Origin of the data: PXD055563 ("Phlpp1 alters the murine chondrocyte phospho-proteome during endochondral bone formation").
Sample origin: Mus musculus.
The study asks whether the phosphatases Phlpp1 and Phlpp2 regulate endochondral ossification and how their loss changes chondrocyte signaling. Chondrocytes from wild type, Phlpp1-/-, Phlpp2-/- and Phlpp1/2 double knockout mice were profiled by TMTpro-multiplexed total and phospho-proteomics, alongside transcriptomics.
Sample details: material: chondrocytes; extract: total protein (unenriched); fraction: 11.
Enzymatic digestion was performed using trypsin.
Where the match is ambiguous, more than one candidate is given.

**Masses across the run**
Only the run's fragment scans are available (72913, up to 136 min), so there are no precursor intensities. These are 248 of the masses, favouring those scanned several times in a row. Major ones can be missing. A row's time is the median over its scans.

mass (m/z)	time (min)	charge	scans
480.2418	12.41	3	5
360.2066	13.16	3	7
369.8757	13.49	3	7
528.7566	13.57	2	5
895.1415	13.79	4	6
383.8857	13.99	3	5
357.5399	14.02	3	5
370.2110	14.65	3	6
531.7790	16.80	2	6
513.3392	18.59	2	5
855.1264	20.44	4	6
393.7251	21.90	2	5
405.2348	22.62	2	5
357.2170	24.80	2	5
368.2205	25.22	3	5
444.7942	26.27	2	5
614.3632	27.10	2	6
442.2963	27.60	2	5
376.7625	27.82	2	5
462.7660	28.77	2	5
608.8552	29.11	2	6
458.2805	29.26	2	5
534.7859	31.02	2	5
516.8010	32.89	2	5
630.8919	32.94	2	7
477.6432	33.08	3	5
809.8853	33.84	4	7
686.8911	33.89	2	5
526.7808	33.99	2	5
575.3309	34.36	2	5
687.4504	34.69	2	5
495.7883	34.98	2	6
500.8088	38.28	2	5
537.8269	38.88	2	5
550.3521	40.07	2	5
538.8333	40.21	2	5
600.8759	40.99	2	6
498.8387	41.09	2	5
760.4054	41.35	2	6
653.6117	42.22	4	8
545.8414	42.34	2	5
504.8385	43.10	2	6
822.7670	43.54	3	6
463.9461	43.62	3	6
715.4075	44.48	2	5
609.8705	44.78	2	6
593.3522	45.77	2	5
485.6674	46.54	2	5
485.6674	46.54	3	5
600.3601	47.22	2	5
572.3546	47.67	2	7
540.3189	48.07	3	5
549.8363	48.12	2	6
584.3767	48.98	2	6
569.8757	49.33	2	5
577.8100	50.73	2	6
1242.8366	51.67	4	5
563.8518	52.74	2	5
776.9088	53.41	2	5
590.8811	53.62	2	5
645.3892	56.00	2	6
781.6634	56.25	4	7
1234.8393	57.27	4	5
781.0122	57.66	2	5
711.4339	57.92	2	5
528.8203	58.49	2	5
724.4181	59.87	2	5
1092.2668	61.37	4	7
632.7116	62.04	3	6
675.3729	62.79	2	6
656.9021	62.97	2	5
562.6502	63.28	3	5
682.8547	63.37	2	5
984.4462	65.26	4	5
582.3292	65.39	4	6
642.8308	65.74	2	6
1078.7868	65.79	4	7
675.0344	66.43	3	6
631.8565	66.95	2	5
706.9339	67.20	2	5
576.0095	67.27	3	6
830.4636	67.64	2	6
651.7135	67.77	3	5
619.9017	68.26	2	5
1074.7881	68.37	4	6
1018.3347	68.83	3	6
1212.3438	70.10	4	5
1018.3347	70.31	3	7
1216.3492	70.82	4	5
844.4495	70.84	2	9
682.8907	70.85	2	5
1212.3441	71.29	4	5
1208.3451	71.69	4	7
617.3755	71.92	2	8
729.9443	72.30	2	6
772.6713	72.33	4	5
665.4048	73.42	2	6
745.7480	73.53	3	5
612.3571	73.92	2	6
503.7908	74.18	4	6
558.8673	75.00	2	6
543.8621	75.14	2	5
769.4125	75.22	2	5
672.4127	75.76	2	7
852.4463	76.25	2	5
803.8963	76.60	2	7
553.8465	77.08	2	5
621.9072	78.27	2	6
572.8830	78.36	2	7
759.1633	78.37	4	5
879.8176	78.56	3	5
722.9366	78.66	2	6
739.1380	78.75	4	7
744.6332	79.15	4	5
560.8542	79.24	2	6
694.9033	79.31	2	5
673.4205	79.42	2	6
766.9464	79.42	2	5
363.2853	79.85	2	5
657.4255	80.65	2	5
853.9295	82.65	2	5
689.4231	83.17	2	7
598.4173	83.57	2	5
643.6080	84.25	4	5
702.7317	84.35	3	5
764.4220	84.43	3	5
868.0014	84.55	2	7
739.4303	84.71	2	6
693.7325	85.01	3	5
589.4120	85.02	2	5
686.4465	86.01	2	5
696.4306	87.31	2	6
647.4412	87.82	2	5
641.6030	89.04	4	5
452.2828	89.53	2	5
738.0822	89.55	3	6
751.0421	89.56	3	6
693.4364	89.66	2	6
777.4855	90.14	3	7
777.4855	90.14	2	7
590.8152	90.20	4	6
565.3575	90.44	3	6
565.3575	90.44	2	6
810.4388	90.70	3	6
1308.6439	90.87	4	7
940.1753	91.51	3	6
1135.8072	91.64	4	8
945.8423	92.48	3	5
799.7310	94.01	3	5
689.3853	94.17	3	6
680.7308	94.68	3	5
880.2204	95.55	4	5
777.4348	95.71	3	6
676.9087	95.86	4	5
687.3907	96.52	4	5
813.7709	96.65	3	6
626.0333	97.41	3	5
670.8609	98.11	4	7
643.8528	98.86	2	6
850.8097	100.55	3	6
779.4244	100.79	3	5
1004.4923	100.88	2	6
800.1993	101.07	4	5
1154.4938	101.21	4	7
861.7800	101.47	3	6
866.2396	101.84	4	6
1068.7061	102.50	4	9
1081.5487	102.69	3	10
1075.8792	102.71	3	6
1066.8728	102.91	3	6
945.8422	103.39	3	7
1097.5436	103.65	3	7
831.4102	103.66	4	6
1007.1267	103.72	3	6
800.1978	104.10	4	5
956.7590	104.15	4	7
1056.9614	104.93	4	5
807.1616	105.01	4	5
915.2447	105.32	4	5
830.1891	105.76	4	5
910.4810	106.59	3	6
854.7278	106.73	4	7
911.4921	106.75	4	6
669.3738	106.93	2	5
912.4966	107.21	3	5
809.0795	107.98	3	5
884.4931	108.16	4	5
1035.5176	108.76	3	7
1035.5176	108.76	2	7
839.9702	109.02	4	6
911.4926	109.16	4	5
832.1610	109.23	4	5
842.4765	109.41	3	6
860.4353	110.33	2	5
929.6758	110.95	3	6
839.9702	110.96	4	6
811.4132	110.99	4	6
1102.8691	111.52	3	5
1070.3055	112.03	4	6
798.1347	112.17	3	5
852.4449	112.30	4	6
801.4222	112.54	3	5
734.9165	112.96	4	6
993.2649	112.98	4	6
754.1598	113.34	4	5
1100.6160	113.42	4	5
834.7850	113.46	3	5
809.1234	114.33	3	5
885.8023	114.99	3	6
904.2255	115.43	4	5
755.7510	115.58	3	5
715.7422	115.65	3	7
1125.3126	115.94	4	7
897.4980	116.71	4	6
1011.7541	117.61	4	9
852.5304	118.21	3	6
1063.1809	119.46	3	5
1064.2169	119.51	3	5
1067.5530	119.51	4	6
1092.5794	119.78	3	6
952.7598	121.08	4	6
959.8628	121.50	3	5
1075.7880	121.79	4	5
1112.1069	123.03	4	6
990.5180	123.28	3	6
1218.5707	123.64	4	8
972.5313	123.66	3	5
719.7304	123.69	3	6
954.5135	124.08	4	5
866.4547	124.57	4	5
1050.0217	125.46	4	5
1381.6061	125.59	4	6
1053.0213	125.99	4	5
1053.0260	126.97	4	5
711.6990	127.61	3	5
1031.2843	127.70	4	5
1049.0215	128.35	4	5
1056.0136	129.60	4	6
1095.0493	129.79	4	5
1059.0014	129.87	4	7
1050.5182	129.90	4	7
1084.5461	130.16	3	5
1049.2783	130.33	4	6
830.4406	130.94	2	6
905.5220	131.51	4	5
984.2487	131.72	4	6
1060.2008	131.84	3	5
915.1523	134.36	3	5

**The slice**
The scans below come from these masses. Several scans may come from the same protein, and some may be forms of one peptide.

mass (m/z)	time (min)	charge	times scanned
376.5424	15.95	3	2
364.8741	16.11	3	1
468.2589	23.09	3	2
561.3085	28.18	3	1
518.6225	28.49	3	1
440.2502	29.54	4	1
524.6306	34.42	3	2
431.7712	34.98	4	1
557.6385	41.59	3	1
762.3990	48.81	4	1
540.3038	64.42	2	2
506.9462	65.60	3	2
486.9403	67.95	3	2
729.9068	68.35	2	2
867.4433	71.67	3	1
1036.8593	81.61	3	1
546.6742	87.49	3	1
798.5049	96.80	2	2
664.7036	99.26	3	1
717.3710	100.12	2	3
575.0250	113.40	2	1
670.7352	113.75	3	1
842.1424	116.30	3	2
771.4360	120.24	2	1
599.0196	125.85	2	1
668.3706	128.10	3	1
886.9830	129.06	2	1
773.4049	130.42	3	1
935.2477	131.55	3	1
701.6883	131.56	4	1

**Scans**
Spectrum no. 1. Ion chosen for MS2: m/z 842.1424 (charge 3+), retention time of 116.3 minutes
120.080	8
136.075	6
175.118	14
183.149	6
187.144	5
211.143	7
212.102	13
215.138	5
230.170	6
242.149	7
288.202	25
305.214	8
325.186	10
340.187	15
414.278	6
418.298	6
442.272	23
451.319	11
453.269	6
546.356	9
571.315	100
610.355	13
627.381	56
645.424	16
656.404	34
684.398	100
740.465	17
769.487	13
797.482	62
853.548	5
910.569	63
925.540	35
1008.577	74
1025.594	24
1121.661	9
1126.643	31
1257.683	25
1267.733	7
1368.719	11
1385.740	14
Peak labels:
- y1 +R, 175.118
- y2 +I, 288.202
- y5 +PLE, 627.381
- y6 +I, 740.465
- y7 +L, 853.548
- y8 +G, 910.569
- y9 +D, 1025.594
- y10 +T, 1126.643
- y11 +M, 1257.683
- y12 +Q, 1385.740
- b1 +(tmtpro)-H, 442.272
- b2 +E, 571.315
- b3 +I, 684.398
- b4 +I, 797.482
- b5 +Q, 925.540
- b8 +TLQ, 1267.733
- y5-NH3, 610.355
- y12-NH3, 1368.719
- b6-H2O, 1008.577
- b7-H2O, 1121.661
- a1, 414.278
- a3, 656.404
- a4, 769.487
- int(IP-CO), 183.149
- int(TL-CO), 187.144
- int(IP), 211.143
- int(TL), 215.138
- int(IQ), 242.149
- int(PLE), 340.187
- int(IPLE), 453.269
- tag ion, 305.214
Best match: (tmtpro)-HEIIQTLQMTDGLIPLEIR [firm, 99%]
Source protein: Methanethiol oxidase (Selenbp1, P17563) (or a close relative)

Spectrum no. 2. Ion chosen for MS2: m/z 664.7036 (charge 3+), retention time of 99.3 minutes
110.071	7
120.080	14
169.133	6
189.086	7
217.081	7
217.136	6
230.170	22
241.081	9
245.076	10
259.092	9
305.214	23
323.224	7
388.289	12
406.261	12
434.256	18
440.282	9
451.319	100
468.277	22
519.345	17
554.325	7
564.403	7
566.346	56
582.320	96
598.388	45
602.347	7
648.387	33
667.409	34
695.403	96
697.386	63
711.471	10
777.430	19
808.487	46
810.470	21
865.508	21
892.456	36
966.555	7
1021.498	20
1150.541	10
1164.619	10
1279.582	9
Peak labels:
- y1 +K(tmtpro), 451.319
- y2 +D, 566.346
- y3 +M, 697.386
- y4 +I, 810.470
- b1 +(tmtpro)-Y, 468.277
- b2 +N, 582.320
- b3 +I, 695.403
- b4 +L, 808.487
- b5 +G, 865.508
- b6 +T, 966.555
- b8-H2O, 1164.619
- a1, 440.282
- a2, 554.325
- a3, 667.409
- int(TN(deam)-CO), 189.086
- int(TN(deam)), 217.081
- tag ion, 305.214
Best match: (tmtpro)-YNILGTN(deam)TIMDK(tmtpro) [good, 95%]
Source protein: Heterogeneous nuclear ribonucleoprotein U (Hnrnpu, Q8VEK3)

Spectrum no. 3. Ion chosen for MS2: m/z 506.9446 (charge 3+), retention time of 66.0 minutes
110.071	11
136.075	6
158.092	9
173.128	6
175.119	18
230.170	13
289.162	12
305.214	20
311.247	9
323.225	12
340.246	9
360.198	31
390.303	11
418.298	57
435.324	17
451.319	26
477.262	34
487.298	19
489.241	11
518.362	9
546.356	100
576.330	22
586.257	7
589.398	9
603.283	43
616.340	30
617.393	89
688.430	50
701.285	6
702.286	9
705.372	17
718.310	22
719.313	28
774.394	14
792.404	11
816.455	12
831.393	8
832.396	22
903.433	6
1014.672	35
Peak labels:
- y1 +R, 175.119
- y3 +GG, 289.162
- y4 +A, 360.198
- y5 +E, 489.241
- y6 +N, 603.283
- y7 +D, 718.310
- y8 +L, 831.393
- b1 +(tmtpro)-L, 418.298
- b2 +Q, 546.356
- b3 +A, 617.393
- b4 +A, 688.430
- y1-NH3, 158.092
- y6-NH3, 586.257
- y7-NH3, 701.285
- a1, 390.303
- a2, 518.362
- a3, 589.398
- tag ion, 305.214
Best match: (tmtpro)-LQAALDNEAGGR [firm, 99%]
Source protein: Heterogeneous nuclear ribonucleoprotein U (Hnrnpu, Q8VEK3)

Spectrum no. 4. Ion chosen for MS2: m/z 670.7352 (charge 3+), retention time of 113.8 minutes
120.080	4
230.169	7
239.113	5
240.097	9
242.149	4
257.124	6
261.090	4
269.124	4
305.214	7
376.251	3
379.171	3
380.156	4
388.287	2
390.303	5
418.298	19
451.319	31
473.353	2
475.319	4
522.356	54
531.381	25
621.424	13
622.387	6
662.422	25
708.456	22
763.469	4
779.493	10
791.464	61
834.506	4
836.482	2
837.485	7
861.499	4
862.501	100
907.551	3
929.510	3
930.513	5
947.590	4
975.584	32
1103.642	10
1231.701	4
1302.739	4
Peak labels:
- y1 +K(tmtpro), 451.319
- y2 +A, 522.356
- y3 +V, 621.424
- y4 +S, 708.456
- y5 +A, 779.493
- y6 +Q, 907.551
- b1 +(tmtpro)-I, 418.298
- b2 +I, 531.381
- b3 +M, 662.422
- b4 +E, 791.464
- b5 +A, 862.501
- b6 +I, 975.584
- b7 +Q, 1103.642
- b8 +Q, 1231.701
- b9 +A, 1302.739
- a1, 390.303
- a4, 763.469
- a5, 834.506
- a6, 947.590
- int(IQ), 242.149
- int(QQ), 257.124
- int(ME), 261.090
- tag ion, 305.214
Best match: (tmtpro)-IIMEAIQQASVAK(tmtpro) [firm, 99%]
Source protein: Polyribonucleotide nucleotidyltransferase 1, mitochondrial (Pnpt1, Q8K1R3)

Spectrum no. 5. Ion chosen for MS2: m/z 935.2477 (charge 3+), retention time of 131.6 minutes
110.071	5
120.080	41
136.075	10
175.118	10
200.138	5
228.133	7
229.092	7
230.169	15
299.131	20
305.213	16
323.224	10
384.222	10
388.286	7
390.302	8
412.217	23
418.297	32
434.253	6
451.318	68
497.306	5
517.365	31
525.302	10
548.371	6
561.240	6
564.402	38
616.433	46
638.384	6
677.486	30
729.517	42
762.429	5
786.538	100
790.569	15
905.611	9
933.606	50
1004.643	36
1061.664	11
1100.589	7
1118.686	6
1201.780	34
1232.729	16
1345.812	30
Peak labels:
- y1 +K(tmtpro), 451.318
- y2 +L, 564.402
- y3 +L, 677.486
- y4 +L, 790.569
- y8, 1201.780
- b1 +(tmtpro)-I, 418.297
- b2 +V, 517.365
- b3 +V, 616.433
- b4 +L, 729.517
- b5 +G, 786.538
- b6 +F, 933.606
- b7 +A, 1004.643
- b8 +G, 1061.664
- b9 +G, 1118.686
- b10 +N, 1232.729
- b11 +I, 1345.812
- a1, 390.302
- a6, 905.611
- int(NI-CO), 200.138
- int(NI), 228.133
- int(GGN), 229.092
- int(PSN), 299.131
- int(PSNL), 412.217
- int(PSNLL), 525.302
- int(PSNLLL), 638.384
- F immonium, 120.080
- tag ion, 305.213
Best match: (tmtpro)-IVVLGFAGGNIASVPSNLLLLK(tmtpro) [firm, 99%]
Source protein: Quinone oxidoreductase-like protein 2 (Cryzl2, Q3UNZ8)

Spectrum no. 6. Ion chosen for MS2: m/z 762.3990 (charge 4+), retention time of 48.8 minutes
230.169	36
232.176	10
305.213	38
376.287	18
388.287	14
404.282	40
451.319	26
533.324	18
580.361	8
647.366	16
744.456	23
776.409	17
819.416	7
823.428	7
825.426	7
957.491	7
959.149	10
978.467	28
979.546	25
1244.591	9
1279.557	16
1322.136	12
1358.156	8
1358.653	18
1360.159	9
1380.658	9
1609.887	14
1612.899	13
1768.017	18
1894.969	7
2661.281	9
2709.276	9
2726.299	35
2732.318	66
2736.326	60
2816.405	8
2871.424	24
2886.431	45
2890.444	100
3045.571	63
Peak labels:
- y1 +K(tmtpro), 451.319
- y2 +E, 580.361
- y5 +REN, 979.546
- y9, 1768.017
- b1 +(tmtpro)-V, 404.282
- b2 +E, 533.324
- b3 +N, 647.366
- b4 +E, 776.409
- b6 +SD, 978.467
- b9 +EGD, 1279.557
- a1, 376.287
- tag ion, 305.213
Best match: (tmtpro)-VENESDEGDK(tmtpro)IQDRENEK(tmtpro) [firm, 99%]
Source protein: SWI/SNF complex subunit SMARCC1 (Smarcc1, P97496)

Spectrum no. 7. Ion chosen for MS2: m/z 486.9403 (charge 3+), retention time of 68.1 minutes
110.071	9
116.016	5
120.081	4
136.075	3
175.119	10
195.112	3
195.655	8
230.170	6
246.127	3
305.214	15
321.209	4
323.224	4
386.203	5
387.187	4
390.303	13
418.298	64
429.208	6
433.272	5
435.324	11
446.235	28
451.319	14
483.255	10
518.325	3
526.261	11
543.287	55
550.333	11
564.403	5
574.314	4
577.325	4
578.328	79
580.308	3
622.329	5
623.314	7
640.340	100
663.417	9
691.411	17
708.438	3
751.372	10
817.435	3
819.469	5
Peak labels:
- y1 +R, 175.119
- y4 +PSS, 446.235
- y5 +P, 543.287
- y6 +P, 640.340
- b1 +(tmtpro)-I, 418.298
- b2 +C(cam), 578.328
- b3 +L, 691.411
- b4 +Q, 819.469
- y4-NH3, 429.208
- y5-NH3, 526.261
- y6-H2O, 622.329
- y6-NH3, 623.314
- y7-NH3, 751.372
- a1, 390.303
- a2, 550.333
- a3, 663.417
- int(PP), 195.112
- tag ion, 305.214
Best match: (tmtpro)-IC(cam)LQPPPSSR [firm, 99%]
Source protein: Valine--tRNA ligase (Vars1, Q9Z1Q9)

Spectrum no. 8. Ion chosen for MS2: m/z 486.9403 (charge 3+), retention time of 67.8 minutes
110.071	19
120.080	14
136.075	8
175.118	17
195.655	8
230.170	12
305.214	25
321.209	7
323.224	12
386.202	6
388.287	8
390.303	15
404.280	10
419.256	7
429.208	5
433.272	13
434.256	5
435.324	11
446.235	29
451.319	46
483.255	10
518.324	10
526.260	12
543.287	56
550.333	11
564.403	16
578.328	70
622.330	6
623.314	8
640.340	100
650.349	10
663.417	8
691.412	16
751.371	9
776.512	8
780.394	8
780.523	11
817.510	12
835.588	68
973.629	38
The same precursor as scan 7 and at about the same time. The peaks in common include scan 7's b2, b3, y1, y4, y5 and y6.
Peak labels:
- y1 +R, 175.118
- y4 +PSS, 446.235
- y5 +P, 543.287
- y6 +P, 640.340
- b2 +(tmtpro)-IC(cam), 578.328
- b3 +L, 691.412
- y4-NH3, 429.208
- y5-NH3, 526.260
- y6-H2O, 622.330
- y6-NH3, 623.314
- y7-NH3, 751.371
- a1, 390.303
- a2, 550.333
- a3, 663.417
- tag ion, 305.214
Best match: (tmtpro)-IC(cam)LQPPPSSR [firm, 99%]
Source protein: Valine--tRNA ligase (Vars1, Q9Z1Q9)

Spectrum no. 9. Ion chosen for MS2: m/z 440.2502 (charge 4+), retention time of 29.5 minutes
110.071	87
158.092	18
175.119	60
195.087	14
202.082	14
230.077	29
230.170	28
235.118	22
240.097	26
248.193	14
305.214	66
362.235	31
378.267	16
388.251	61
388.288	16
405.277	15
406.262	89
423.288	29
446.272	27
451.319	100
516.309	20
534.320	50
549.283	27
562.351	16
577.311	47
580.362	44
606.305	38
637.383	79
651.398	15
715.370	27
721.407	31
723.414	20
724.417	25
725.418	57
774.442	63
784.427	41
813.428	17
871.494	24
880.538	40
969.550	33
Peak labels:
- y1 +K(tmtpro), 451.319
- y2 +E, 580.362
- y3 +G, 637.383
- y4 +H, 774.442
- y5 +P, 871.494
- b1 +(tmtpro)-T, 406.262
- b2 +Q, 534.320
- y2-H2O, 562.351
- b2-H2O, 516.309
- a1, 378.267
- H immonium, 110.071
- tag ion, 305.214
Best match: (tmtpro)-TQQQPPHGEK(tmtpro) [firm, 99%]
Source protein: Valine--tRNA ligase (Vars1, Q9Z1Q9)

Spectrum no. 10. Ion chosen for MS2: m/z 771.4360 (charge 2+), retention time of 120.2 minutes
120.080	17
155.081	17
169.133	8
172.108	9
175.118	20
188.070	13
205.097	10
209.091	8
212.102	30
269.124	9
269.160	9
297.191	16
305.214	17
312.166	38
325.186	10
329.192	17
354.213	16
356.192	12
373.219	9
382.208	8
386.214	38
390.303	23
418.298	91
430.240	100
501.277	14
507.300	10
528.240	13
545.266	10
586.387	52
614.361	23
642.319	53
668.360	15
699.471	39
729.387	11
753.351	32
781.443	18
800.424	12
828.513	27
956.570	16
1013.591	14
Peak labels:
- y1 +W, 205.097
- b1 +(tmtpro)-L, 418.298
- b3 +PA, 586.387
- b4 +L, 699.471
- b5 +E, 828.513
- b6 +Q, 956.570
- b7 +G, 1013.591
- a1, 390.303
- int(GPG), 212.102
- int(GPGG), 269.124
- int(PGGL), 325.186
- tag ion, 305.214
Best match: (tmtpro)-LPALEQGPGGLW [firm, 99%]
Source protein: Valine--tRNA ligase (Vars1, Q9Z1Q9)

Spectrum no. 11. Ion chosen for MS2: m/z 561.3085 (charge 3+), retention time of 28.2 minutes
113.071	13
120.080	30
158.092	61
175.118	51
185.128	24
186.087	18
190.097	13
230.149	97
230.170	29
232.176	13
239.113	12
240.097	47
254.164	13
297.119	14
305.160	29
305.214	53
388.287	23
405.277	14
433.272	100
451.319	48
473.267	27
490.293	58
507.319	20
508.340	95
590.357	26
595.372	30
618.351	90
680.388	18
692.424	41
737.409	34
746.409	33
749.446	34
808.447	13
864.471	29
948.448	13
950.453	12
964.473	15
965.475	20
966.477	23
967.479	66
Peak labels:
- y1 +K(tmtpro), 451.319
- y2 +G, 508.340
- y4 +GD, 680.388
- y5 +G, 737.409
- y6 +A, 808.447
- b1 +(tmtpro)-Q, 433.272
- b2 +G, 490.293
- b3 +Q, 618.351
- b4 +Q, 746.409
- b2-NH3, 473.267
- a1, 405.277
- a3, 590.357
- int(AGG), 186.087
- tag ion, 305.214
Best match: (tmtpro)-QGQQQAGGDGK(tmtpro) [firm, 99%]
Source protein: Heterogeneous nuclear ribonucleoprotein U (Hnrnpu, Q8VEK3)

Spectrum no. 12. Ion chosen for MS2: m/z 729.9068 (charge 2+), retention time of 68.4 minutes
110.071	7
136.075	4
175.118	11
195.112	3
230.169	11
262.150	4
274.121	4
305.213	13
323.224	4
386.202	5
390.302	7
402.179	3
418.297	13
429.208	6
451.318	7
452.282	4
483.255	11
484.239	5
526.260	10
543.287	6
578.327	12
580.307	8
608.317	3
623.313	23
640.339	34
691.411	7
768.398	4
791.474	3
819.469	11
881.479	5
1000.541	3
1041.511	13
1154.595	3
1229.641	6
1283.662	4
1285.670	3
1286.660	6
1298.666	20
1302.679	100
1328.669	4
Same neutral mass as scan 7, in a different charge state and at about the same time. The peaks in common include that scan's b1, b2, b3, b4, y1, y5 and y6.
Peak labels:
- y1 +R, 175.118
- y2 +S, 262.150
- y5 +PPS, 543.287
- y6 +P, 640.339
- y7 +Q, 768.398
- y8 +L, 881.479
- y9 +C(cam), 1041.511
- b1 +(tmtpro)-I, 418.297
- b2 +C(cam), 578.327
- b3 +L, 691.411
- b4 +Q, 819.469
- y4-NH3, 429.208
- y5-NH3, 526.260
- y6-NH3, 623.313
- a1, 390.302
- a4, 791.474
- int(PP), 195.112
- int(C(cam)L), 274.121
- int(C(cam)LQ), 402.179
- tag ion, 305.213
Best match: (tmtpro)-IC(cam)LQPPPSSR [firm, 99%]
Source protein: Valine--tRNA ligase (Vars1, Q9Z1Q9)

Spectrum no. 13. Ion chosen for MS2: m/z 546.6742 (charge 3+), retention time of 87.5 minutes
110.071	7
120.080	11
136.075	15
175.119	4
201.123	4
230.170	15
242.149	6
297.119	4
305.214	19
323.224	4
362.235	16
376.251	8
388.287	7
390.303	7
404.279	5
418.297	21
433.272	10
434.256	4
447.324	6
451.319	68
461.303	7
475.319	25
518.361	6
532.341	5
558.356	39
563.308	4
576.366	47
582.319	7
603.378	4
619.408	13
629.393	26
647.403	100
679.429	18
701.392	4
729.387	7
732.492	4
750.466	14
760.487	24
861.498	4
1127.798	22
Peak labels:
- y1 +K(tmtpro), 451.319
- y3 +DI, 679.429
- y4 +A, 750.466
- b1 +(tmtpro)-G, 362.235
- b2 +I, 475.319
- b3 +T, 576.366
- b4 +A, 647.403
- b5 +L, 760.487
- y5-NH3, 861.498
- b3-H2O, 558.356
- b4-H2O, 629.393
- a2, 447.324
- a4, 619.408
- a5, 732.492
- int(LQ), 242.149
- tag ion, 305.214
Best match: (tmtpro)-GITALQADIK(tmtpro) [firm, 99%]
Source protein: Polyribonucleotide nucleotidyltransferase 1, mitochondrial (Pnpt1, Q8K1R3)

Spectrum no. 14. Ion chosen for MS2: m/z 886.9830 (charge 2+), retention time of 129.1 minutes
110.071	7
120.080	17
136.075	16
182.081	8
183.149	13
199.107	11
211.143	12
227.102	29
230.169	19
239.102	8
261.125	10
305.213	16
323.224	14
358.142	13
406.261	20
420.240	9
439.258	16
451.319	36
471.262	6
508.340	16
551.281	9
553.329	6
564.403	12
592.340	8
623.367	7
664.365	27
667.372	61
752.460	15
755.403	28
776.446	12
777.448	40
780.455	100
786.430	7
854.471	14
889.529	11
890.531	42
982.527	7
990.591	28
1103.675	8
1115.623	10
Peak labels:
- y1 +Y, 182.081
- y2 +G, 239.102
- b1 +(tmtpro)-T, 406.261
- b2 +F, 553.329
- b3 +N, 667.372
- b4 +L, 780.455
- b6 +PL, 990.591
- b7 +L, 1103.675
- a4, 752.460
- int(PLLM(ox)), 471.262
- F immonium, 120.080
- Y immonium, 136.075
- tag ion, 305.213
Best match: (tmtpro)-TFNLPLLM(ox)LGGGGY [firm, 99%]
Source protein: Histone deacetylase 2 (Hdac2, P70288)

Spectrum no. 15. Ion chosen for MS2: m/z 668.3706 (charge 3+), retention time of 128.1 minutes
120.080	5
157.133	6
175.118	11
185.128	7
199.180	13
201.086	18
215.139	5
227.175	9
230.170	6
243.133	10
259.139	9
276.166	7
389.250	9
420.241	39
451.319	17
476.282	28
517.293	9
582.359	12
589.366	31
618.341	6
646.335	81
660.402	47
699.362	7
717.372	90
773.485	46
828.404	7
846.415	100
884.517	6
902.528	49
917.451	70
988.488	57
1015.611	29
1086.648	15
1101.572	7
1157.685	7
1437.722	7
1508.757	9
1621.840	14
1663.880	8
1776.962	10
Peak labels:
- y1 +R, 175.118
- y2 +T, 276.166
- y3 +I, 389.250
- y4 +S, 476.282
- y5 +L, 589.366
- y6 +A, 660.402
- y7 +L, 773.485
- y8 +E, 902.528
- y9 +L, 1015.611
- y10 +A, 1086.648
- y11 +A, 1157.685
- b1 +(tmtpro)-D, 420.241
- b2 +P, 517.293
- b3 +E, 646.335
- b4 +A, 717.372
- b5 +E, 846.415
- b6 +A, 917.451
- b7 +A, 988.488
- b8 +L, 1101.572
- y2-NH3, 259.139
- y8-H2O, 884.517
- b4-H2O, 699.362
- b5-H2O, 828.404
- a3, 618.341
- int(AL-CO), 157.133
- int(AL), 185.128
- int(EA), 201.086
- int(IT), 215.139
- int(LE), 243.133
Best match: (tmtpro)-DPEAEAALELALSITR [firm, 99%]
Source protein: Valine--tRNA ligase (Vars1, Q9Z1Q9)

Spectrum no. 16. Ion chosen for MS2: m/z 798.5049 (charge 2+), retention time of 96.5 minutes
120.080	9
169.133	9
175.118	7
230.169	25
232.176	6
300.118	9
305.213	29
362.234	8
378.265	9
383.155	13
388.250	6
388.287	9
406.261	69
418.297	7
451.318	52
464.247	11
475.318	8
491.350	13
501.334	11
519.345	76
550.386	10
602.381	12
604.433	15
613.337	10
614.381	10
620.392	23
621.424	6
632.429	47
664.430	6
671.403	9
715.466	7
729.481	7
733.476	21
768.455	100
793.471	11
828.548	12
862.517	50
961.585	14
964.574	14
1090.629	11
Peak labels:
- y1 +K(tmtpro), 451.318
- y2 +Y, 614.381
- y3 +G, 671.403
- y4 +P, 768.455
- y6 +PV, 964.574
- b1 +(tmtpro)-T, 406.261
- b2 +L, 519.345
- b3 +L, 632.429
- b4 +P, 729.481
- b5 +V, 828.548
- b2-H2O, 501.334
- a1, 378.265
- a2, 491.350
- a3, 604.433
- tag ion, 305.213
Best match: (tmtpro)-TLLPVPGYK(tmtpro) [firm, 99%]
Source protein: Valine--tRNA ligase (Vars1, Q9Z1Q9)
Probable co-eluting peptide: (tmtpro)-TITLEVEPSDTIENVK(tmtpro)/3 at m/z 799.45, with y2 550.386, b3 620.392, y3 664.430, b4 733.476, y4 793.471, b5 862.517, b6 961.585, b7 1090.629

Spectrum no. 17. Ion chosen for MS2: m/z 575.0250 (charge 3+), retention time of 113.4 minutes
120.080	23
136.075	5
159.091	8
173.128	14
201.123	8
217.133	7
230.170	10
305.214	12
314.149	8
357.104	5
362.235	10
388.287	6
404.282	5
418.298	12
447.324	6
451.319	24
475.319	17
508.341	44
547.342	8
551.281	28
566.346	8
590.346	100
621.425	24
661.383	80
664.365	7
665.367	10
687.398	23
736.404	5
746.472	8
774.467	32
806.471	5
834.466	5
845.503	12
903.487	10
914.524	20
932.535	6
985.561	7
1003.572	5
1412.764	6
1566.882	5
Peak labels:
- y1 +K(tmtpro), 451.319
- y2 +G, 508.341
- y3 +L, 621.425
- b1 +(tmtpro)-I, 418.298
- b2 +E, 547.342
- b3 +N, 661.383
- b4 +I, 774.467
- b5 +A, 845.503
- b6 +S, 932.535
- b7 +A, 1003.572
- b6-H2O, 914.524
- b7-H2O, 985.561
- a4, 746.472
- tag ion, 305.214
Best match: (tmtpro)-IENIASAVLGK(tmtpro) [firm, 99%]
Source protein: 5'-3' exoribonuclease 1 (Xrn1, P97789)

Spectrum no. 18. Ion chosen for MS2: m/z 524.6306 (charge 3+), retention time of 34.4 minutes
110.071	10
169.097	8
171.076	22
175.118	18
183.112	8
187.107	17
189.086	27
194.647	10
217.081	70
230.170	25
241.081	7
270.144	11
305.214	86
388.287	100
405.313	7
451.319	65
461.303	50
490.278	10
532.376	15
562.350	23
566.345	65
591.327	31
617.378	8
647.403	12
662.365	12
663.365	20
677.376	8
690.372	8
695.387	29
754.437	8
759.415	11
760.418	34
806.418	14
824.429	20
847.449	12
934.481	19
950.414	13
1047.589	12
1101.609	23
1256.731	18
Peak labels:
- y1 +K(tmtpro), 451.319
- y2 +D, 566.345
- y3 +E, 695.387
- y4 +E, 824.429
- y5 +K(tmtpro), 1256.731
- b2 +TD, 217.081
- y3-H2O, 677.376
- y4-H2O, 806.418
- a2, 189.086
- int(DVK(tmtpro)), 647.403
- tag ion, 305.214
Best match: TDVK(tmtpro)EEDK(tmtpro) [firm, 99%]
Source protein: Histone deacetylase 2 (Hdac2, P70288)

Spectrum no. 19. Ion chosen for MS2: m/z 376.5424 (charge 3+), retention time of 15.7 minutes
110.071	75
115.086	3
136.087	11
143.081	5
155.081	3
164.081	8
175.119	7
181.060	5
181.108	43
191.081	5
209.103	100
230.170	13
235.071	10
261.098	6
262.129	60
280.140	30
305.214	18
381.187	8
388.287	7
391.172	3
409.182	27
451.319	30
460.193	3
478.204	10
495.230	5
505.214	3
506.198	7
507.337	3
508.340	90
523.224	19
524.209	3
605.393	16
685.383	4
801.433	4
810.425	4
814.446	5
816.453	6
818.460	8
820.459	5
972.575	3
Peak labels:
- y1 +K(tmtpro), 451.319
- y2 +G, 508.340
- y3 +P, 605.393
- b2 +HA, 209.103
- b3 +A, 280.140
- b4 +E, 409.182
- b5 +N, 523.224
- b3-H2O, 262.129
- b4-H2O, 391.172
- b5-H2O, 505.214
- b5-NH3, 506.198
- a2, 181.108
- a4, 381.187
- a5, 495.230
- int(AA-CO), 115.086
- int(AA), 143.081
- int(PG), 155.081
- H immonium, 110.071
- tag ion, 305.214
Best match: HAAENPGK(tmtpro) [firm, 99%]
Source protein: Heterogeneous nuclear ribonucleoprotein U (Hnrnpu, Q8VEK3)

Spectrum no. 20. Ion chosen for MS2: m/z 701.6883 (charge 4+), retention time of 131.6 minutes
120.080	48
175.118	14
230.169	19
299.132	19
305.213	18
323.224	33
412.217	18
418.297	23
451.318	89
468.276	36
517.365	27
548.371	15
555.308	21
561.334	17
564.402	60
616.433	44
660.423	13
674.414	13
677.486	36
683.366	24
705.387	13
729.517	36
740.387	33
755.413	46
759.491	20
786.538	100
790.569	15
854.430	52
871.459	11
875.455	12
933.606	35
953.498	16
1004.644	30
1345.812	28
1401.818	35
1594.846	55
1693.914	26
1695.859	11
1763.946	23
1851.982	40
Same neutral mass as scan 5, in a different charge state and at about the same time. Shared peaks include that scan's b5, b6, b7, b11, y1, y2, y3 and y4.
Peak labels:
- y1 +K(tmtpro), 451.318
- y2 +L, 564.402
- y3 +L, 677.486
- y4 +L, 790.569
- b1 +(tmtpro)-I, 418.297
- b2 +V, 517.365
- b3 +V, 616.433
- b4 +L, 729.517
- b5 +G, 786.538
- b6 +F, 933.606
- b7 +A, 1004.644
- b11, 1345.812
- int(PSN), 299.132
- int(PSNL), 412.217
- F immonium, 120.080
- tag ion, 305.213
Best match: (tmtpro)-IVVLGFAGGNIASVPSNLLLLK(tmtpro) [firm, 99%]
Source protein: Quinone oxidoreductase-like protein 2 (Cryzl2, Q3UNZ8)

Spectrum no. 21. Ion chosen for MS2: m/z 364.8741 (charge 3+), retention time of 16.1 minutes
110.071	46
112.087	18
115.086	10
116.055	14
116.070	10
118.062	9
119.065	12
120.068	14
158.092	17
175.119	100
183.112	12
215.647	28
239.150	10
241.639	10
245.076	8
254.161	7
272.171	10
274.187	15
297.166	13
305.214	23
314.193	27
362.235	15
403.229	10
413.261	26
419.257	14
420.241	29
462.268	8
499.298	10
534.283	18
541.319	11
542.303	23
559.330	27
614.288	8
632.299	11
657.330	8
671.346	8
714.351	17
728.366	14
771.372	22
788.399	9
Peak labels:
- y1 +R, 175.119
- y3²⁺ +VR, 215.647
- y4 +E, 559.330
- b1 +(tmtpro)-G, 362.235
- b2 +G, 419.257
- b3 +D, 534.283
- y1-NH3, 158.092
- y2-NH3, 314.193
- y3-NH3, 413.261
- y4-H2O, 541.319
- y4-NH3, 542.303
- y5-NH3, 657.330
- y6-NH3, 714.351
- int(DE), 245.076
- R-NH3 immonium, 112.087
- tag ion, 305.214
Best match: (tmtpro)-GGDEVRR [firm, 99%]
Source protein: Golgi-resident adenosine 3',5'-bisphosphate 3'-phosphatase (Bpnt2, Q80V26)

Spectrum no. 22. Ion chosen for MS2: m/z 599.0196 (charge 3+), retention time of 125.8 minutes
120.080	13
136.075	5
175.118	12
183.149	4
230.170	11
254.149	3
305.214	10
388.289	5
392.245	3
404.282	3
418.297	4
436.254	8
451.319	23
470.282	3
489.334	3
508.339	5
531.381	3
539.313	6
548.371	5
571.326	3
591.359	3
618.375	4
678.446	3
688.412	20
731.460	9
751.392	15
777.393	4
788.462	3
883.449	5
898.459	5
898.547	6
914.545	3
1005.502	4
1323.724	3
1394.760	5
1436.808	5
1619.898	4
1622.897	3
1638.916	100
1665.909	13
Peak labels:
- y1 +R, 175.118
- y8, 914.545
- b2 +(tmtpro)-AL, 489.334
- b9, 1323.724
- b10 +A, 1394.760
- tag ion, 305.214
Best match: (tmtpro)-ALLQEMPLTALLR + a sodium ion in place of a proton (+21.982 Da) (site open) [tentative, 40%]; else (tmtpro)-LVGGEVGGELEK(tmtpro) [speculative, 5%]
Source protein: RNA-binding protein Ro60 (RO60, O08848), if the peptide is right

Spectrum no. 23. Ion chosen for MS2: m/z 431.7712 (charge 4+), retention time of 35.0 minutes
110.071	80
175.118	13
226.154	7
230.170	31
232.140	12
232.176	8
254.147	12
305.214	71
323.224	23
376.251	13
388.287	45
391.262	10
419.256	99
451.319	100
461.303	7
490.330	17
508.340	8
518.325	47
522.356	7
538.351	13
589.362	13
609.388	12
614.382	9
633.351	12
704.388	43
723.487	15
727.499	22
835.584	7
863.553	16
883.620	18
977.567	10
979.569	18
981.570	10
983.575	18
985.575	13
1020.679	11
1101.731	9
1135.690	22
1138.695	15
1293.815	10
Peak labels:
- y1 +K(tmtpro), 451.319
- y2 +K(tmtpro), 883.620
- y3 +H, 1020.679
- b1 +(tmtpro)-N, 419.256
- b2 +V, 518.325
- b3 +A, 589.362
- b4 +D, 704.388
- a1, 391.262
- a2, 490.330
- H immonium, 110.071
- tag ion, 305.214
Best match: (tmtpro)-NVADHK(tmtpro)K(tmtpro) [firm, 99%]
Source protein: Histone deacetylase 2 (Hdac2, P70288)

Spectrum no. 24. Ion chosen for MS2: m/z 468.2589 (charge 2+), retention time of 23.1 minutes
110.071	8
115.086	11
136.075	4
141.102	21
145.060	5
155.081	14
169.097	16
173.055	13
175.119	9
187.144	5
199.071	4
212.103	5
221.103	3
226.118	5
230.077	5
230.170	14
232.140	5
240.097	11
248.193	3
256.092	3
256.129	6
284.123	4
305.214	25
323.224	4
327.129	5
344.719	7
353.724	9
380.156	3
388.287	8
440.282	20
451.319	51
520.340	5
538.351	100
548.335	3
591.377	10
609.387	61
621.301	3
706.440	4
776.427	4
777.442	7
Peak labels:
- y1 +K(tmtpro), 451.319
- y2 +S, 538.351
- y3 +A, 609.387
- y4 +P, 706.440
- y4²⁺, 353.724
- b2 +DG, 173.055
- b3 +G, 230.077
- b4 +P, 327.129
- y2-H2O, 520.340
- y3-H2O, 591.377
- y4-H2O²⁺, 344.719
- b5-H2O, 380.156
- a2, 145.060
- int(PA-CO), 141.102
- int(GP), 155.081
- int(PA), 169.097
- int(GGP), 212.103
- int(GPA), 226.118
- int(PAS), 256.129
- tag ion, 305.214
Best match: DGGPASK(tmtpro) [firm, 98%]
Source protein: SWI/SNF complex subunit SMARCC1 (Smarcc1, P97496)

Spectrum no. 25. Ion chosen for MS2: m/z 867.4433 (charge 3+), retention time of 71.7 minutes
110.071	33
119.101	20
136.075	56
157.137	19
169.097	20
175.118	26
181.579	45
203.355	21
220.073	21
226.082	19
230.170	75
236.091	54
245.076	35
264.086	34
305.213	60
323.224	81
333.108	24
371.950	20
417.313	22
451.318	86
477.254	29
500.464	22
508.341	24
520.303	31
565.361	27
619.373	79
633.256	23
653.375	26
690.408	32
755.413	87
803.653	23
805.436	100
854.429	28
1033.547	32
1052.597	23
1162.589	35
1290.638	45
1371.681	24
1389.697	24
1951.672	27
Peak labels:
- y1 +K(tmtpro), 451.318
- y2 +G, 508.341
- y3 +G, 565.361
- b3 +(tmtpro)-GGT, 520.303
- b4 +V, 619.373
- b5 +A, 690.408
- b6 +D, 805.436
- b8 +LD, 1033.547
- b9 +E, 1162.589
- b10 +Q, 1290.638
- tag ion, 305.213
Best match: (tmtpro)-GGTVADLDEQDEEAVTTGGK(tmtpro) [firm, 99%]
Source protein: SWI/SNF complex subunit SMARCC1 (Smarcc1, P97496)

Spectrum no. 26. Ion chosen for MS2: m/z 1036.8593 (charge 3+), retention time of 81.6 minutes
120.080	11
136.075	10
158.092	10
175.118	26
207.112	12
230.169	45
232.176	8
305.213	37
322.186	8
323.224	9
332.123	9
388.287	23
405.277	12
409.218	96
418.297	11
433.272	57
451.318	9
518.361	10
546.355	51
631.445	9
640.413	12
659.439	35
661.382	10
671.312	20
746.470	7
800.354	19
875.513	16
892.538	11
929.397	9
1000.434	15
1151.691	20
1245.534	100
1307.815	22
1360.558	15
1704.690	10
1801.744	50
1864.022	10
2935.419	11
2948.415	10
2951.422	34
Peak labels:
- y1 +R, 175.118
- y2 +F, 322.186
- y3 +S, 409.218
- y5 +FD, 671.312
- y6 +E, 800.354
- y7 +E, 929.397
- y8 +A, 1000.434
- y11 +GST, 1245.534
- y12 +D, 1360.558
- y15 +SQE, 1704.690
- y16 +P, 1801.744
- b1 +(tmtpro)-Q, 433.272
- b2 +L, 546.355
- b3 +I, 659.439
- b4 +S, 746.470
- b5 +E, 875.513
- b6 +K(tmtpro), 1307.815
- b11, 1864.022
- y1-NH3, 158.092
- a1, 405.277
- a2, 518.361
- a3, 631.445
- F immonium, 120.080
- tag ion, 305.213
Best match: (tmtpro)-QLISEK(tmtpro)PSQEDGSTAEEFDSFR [firm, 99%]
Source protein: Guided entry of tail-anchored proteins factor CAMLG (Camlg, P49070)

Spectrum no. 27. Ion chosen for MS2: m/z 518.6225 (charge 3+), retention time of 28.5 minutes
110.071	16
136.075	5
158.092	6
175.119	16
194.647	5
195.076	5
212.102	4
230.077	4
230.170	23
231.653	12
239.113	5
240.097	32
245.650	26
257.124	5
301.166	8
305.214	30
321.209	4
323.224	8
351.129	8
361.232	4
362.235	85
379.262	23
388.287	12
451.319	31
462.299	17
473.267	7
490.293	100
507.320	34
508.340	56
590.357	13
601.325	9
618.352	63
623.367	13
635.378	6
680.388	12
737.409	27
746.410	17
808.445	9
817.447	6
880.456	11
Relative to scan 11, this peptide measures about 128.06 Da lighter. The peaks in common include scan 11's y1, y2, y4, y5 and y6. Shifted by that mass: that scan's b2 to 362.235 (b1 here), b3 to 490.293 (b2 here), b4 to 618.352 (b3 here).
Peak labels:
- y1 +K(tmtpro), 451.319
- y2 +G, 508.340
- y3 +D, 623.367
- y4 +G, 680.388
- y5 +G, 737.409
- y6 +A, 808.445
- b1 +(tmtpro)-G, 362.235
- b2 +Q, 490.293
- b3 +Q, 618.352
- b4 +Q, 746.410
- b5 +A, 817.447
- b2-NH3, 473.267
- b3-NH3, 601.325
- a2, 462.299
- a3, 590.357
- int(GGD), 230.077
- int(QQ), 257.124
- tag ion, 305.214
Best match: (tmtpro)-GQQQAGGDGK(tmtpro) [firm, 99%]
Source protein: Heterogeneous nuclear ribonucleoprotein U (Hnrnpu, Q8VEK3)

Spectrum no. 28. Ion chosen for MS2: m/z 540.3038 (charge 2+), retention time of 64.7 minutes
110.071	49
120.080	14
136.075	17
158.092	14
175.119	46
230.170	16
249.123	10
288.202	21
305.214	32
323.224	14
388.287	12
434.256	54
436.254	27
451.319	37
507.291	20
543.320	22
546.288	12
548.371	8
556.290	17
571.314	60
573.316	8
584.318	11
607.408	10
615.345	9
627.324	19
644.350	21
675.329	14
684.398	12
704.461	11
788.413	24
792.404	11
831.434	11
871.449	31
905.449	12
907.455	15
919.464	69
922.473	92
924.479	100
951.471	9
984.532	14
Peak labels:
- y1 +R, 175.119
- y2 +I, 288.202
- y5 +PMG, 573.316
- y6 +A, 644.350
- b1 +(tmtpro)-M, 436.254
- b2 +A, 507.291
- b5 +PMG, 792.404
- y1-NH3, 158.092
- y5-NH3, 556.290
- y6-NH3, 627.324
- tag ion, 305.214
Best match: (tmtpro)-MAPMGIR [good, 95%]
Source protein: Golgi-resident adenosine 3',5'-bisphosphate 3'-phosphatase (Bpnt2, Q80V26)

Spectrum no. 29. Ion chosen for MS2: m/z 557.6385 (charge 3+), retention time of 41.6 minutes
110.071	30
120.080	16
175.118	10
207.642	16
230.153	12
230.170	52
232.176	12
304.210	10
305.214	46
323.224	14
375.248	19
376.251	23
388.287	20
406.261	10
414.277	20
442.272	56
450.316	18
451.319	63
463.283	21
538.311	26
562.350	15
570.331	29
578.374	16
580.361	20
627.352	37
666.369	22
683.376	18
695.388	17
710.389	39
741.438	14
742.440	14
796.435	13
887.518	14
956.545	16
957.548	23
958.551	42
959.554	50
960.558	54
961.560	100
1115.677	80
Peak labels:
- y1 +K(tmtpro), 451.319
- y2 +E, 580.361
- y3 +D, 695.388
- y4 +T, 796.435
- b1 +(tmtpro)-H, 442.272
- b2 +Q, 570.331
- b3 +G, 627.352
- y2-H2O, 562.350
- b4-H2O, 710.389
- a1, 414.277
- H immonium, 110.071
- F immonium, 120.080
- tag ion, 305.214
Best match: (tmtpro)-HQGTFTDEK(tmtpro) [firm, 99%]
Source protein: SWI/SNF complex subunit SMARCC1 (Smarcc1, P97496)

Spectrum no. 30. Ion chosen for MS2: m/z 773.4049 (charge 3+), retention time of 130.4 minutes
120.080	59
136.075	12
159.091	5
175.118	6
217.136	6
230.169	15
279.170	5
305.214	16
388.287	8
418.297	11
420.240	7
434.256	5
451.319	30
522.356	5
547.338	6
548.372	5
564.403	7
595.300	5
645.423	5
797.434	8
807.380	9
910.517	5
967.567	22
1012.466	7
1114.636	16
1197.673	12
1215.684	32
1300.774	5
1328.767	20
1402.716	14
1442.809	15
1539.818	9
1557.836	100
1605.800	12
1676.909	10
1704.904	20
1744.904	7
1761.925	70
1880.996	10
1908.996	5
Peak labels:
- y2 +IF, 279.170
- b1 +(tmtpro)-D, 420.240
- b3 +K(tmtpro)D, 967.567
- b4 +F, 1114.636
- b5 +T, 1215.684
- b6 +L, 1328.767
- b7 +N, 1442.809
- b8 +D, 1557.836
- b9 +F, 1704.904
- b10 +G, 1761.925
- b11 +F, 1908.996
- b5-H2O, 1197.673
- b8-H2O, 1539.818
- b10-NH3, 1744.904
- a6, 1300.774
- a9, 1676.909
- a11, 1880.996
- F immonium, 120.080
- tag ion, 305.214
Best match: (tmtpro)-DK(tmtpro)DFTLNDFGFMIF [firm, 99%]
Source protein: Hydroxymethylglutaryl-CoA synthase, cytoplasmic (Hmgcs1, Q8JZK9)

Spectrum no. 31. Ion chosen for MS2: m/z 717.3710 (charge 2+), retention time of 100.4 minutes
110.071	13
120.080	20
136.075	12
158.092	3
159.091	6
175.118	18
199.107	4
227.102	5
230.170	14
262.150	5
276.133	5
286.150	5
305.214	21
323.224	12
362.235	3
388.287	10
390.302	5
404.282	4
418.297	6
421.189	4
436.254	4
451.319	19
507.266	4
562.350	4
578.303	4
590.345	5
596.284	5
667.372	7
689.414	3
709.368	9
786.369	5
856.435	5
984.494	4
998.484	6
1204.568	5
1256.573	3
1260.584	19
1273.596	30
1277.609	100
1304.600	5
Peak labels:
- y1 +R, 175.118
- y4 +GFQ, 507.266
- y5 +A, 578.303
- y8 +C(cam)LF, 998.484
- b1 +(tmtpro)-M, 436.254
- b2 +C(cam), 596.284
- b3 +L, 709.368
- b4 +F, 856.435
- b6 +AG, 984.494
- y1-NH3, 158.092
- y2-NH3, 286.150
- int(FAG), 276.133
- int(C(cam)LF), 421.189
- F immonium, 120.080
- tag ion, 305.214
Best match: (tmtpro)-MC(cam)LFAGFQR [firm, 99%]
Source protein: Heterogeneous nuclear ribonucleoprotein U (Hnrnpu, Q8VEK3)

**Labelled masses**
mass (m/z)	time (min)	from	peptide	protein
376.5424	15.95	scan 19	HAAENPGK(tmtpro)	Hnrnpu
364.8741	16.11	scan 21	(tmtpro)-GGDEVRR	Bpnt2
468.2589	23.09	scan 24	DGGPASK(tmtpro)	Smarcc1
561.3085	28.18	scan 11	(tmtpro)-QGQQQAGGDGK(tmtpro)	Hnrnpu
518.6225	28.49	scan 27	(tmtpro)-GQQQAGGDGK(tmtpro)	Hnrnpu
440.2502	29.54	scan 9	(tmtpro)-TQQQPPHGEK(tmtpro)	Vars1
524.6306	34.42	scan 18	TDVK(tmtpro)EEDK(tmtpro)	Hdac2
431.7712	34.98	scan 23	(tmtpro)-NVADHK(tmtpro)K(tmtpro)	Hdac2
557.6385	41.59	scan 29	(tmtpro)-HQGTFTDEK(tmtpro)	Smarcc1
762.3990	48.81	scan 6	(tmtpro)-VENESDEGDK(tmtpro)IQDRENEK(tmtpro)	Smarcc1
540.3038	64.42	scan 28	(tmtpro)-MAPMGIR	Bpnt2
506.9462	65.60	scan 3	(tmtpro)-LQAALDNEAGGR	Hnrnpu
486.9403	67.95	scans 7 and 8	(tmtpro)-IC(cam)LQPPPSSR	Vars1
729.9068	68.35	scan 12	(tmtpro)-IC(cam)LQPPPSSR	Vars1
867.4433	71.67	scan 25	(tmtpro)-GGTVADLDEQDEEAVTTGGK(tmtpro)	Smarcc1
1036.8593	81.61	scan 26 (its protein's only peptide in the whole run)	(tmtpro)-QLISEK(tmtpro)PSQEDGSTAEEFDSFR	Camlg (rests on one peptide)
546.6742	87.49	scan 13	(tmtpro)-GITALQADIK(tmtpro)	Pnpt1
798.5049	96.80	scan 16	(tmtpro)-TLLPVPGYK(tmtpro)	Vars1
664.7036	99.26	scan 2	(tmtpro)-YNILGTN(deam)TIMDK(tmtpro)	Hnrnpu
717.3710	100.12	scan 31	(tmtpro)-MC(cam)LFAGFQR	Hnrnpu
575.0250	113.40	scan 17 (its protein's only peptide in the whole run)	(tmtpro)-IENIASAVLGK(tmtpro)	Xrn1 (rests on one peptide)
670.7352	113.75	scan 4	(tmtpro)-IIMEAIQQASVAK(tmtpro)	Pnpt1
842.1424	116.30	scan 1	(tmtpro)-HEIIQTLQMTDGLIPLEIR	Selenbp1 (or a close relative)
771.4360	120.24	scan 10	(tmtpro)-LPALEQGPGGLW	Vars1
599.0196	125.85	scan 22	(tmtpro)-ALLQEMPLTALLR with a sodium ion in place of a proton (+21.982 Da) (unlocalised) (only a guess)	RO60, if the peptide is right
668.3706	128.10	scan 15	(tmtpro)-DPEAEAALELALSITR	Vars1
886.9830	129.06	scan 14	(tmtpro)-TFNLPLLM(ox)LGGGGY	Hdac2
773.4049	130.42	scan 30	(tmtpro)-DK(tmtpro)DFTLNDFGFMIF	Hmgcs1
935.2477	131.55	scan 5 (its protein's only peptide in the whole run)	(tmtpro)-IVVLGFAGGNIASVPSNLLLLK(tmtpro)	Cryzl2 (rests on one peptide)
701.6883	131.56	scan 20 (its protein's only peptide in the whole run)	(tmtpro)-IVVLGFAGGNIASVPSNLLLLK(tmtpro)	Cryzl2 (rests on one peptide)

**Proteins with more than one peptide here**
- Scans 2, 3, 11, 19, 27 and 31: 6 peptides of Heterogeneous nuclear ribonucleoprotein U (Hnrnpu, Q8VEK3). These scans cover residues 38-49, 200-210, 493-512 and 569-577 of its 800 residues.
- Scans 4 and 13: 2 peptides of Polyribonucleotide nucleotidyltransferase 1, mitochondrial (Pnpt1, Q8K1R3). These scans cover residues 553-562 and 570-582 of its 783 residues.
- Scans 6, 24, 25 and 29: 4 peptides of SWI/SNF complex subunit SMARCC1 (Smarcc1, P97496). These scans cover residues 34-40, 190-198, 401-420 and 796-813 of its 1104 residues.
- Scans 7, 8, 9, 10, 12, 15 and 16: 5 peptides of Valine--tRNA ligase (Vars1, Q9Z1Q9). These scans cover residues 40-49, 57-68, 253-262, 498-506 and 1100-1115 of its 1263 residues.
- Scans 14, 18 and 23: 3 peptides of Histone deacetylase 2 (Hdac2, P70288). These scans cover residues 291-304, 434-440 and 459-466 of its 488 residues.
- Scans 21 and 28: 2 peptides of Golgi-resident adenosine 3',5'-bisphosphate 3'-phosphatase (Bpnt2, Q80V26). These scans cover residues 1-7 and 75-81 of its 356 residues.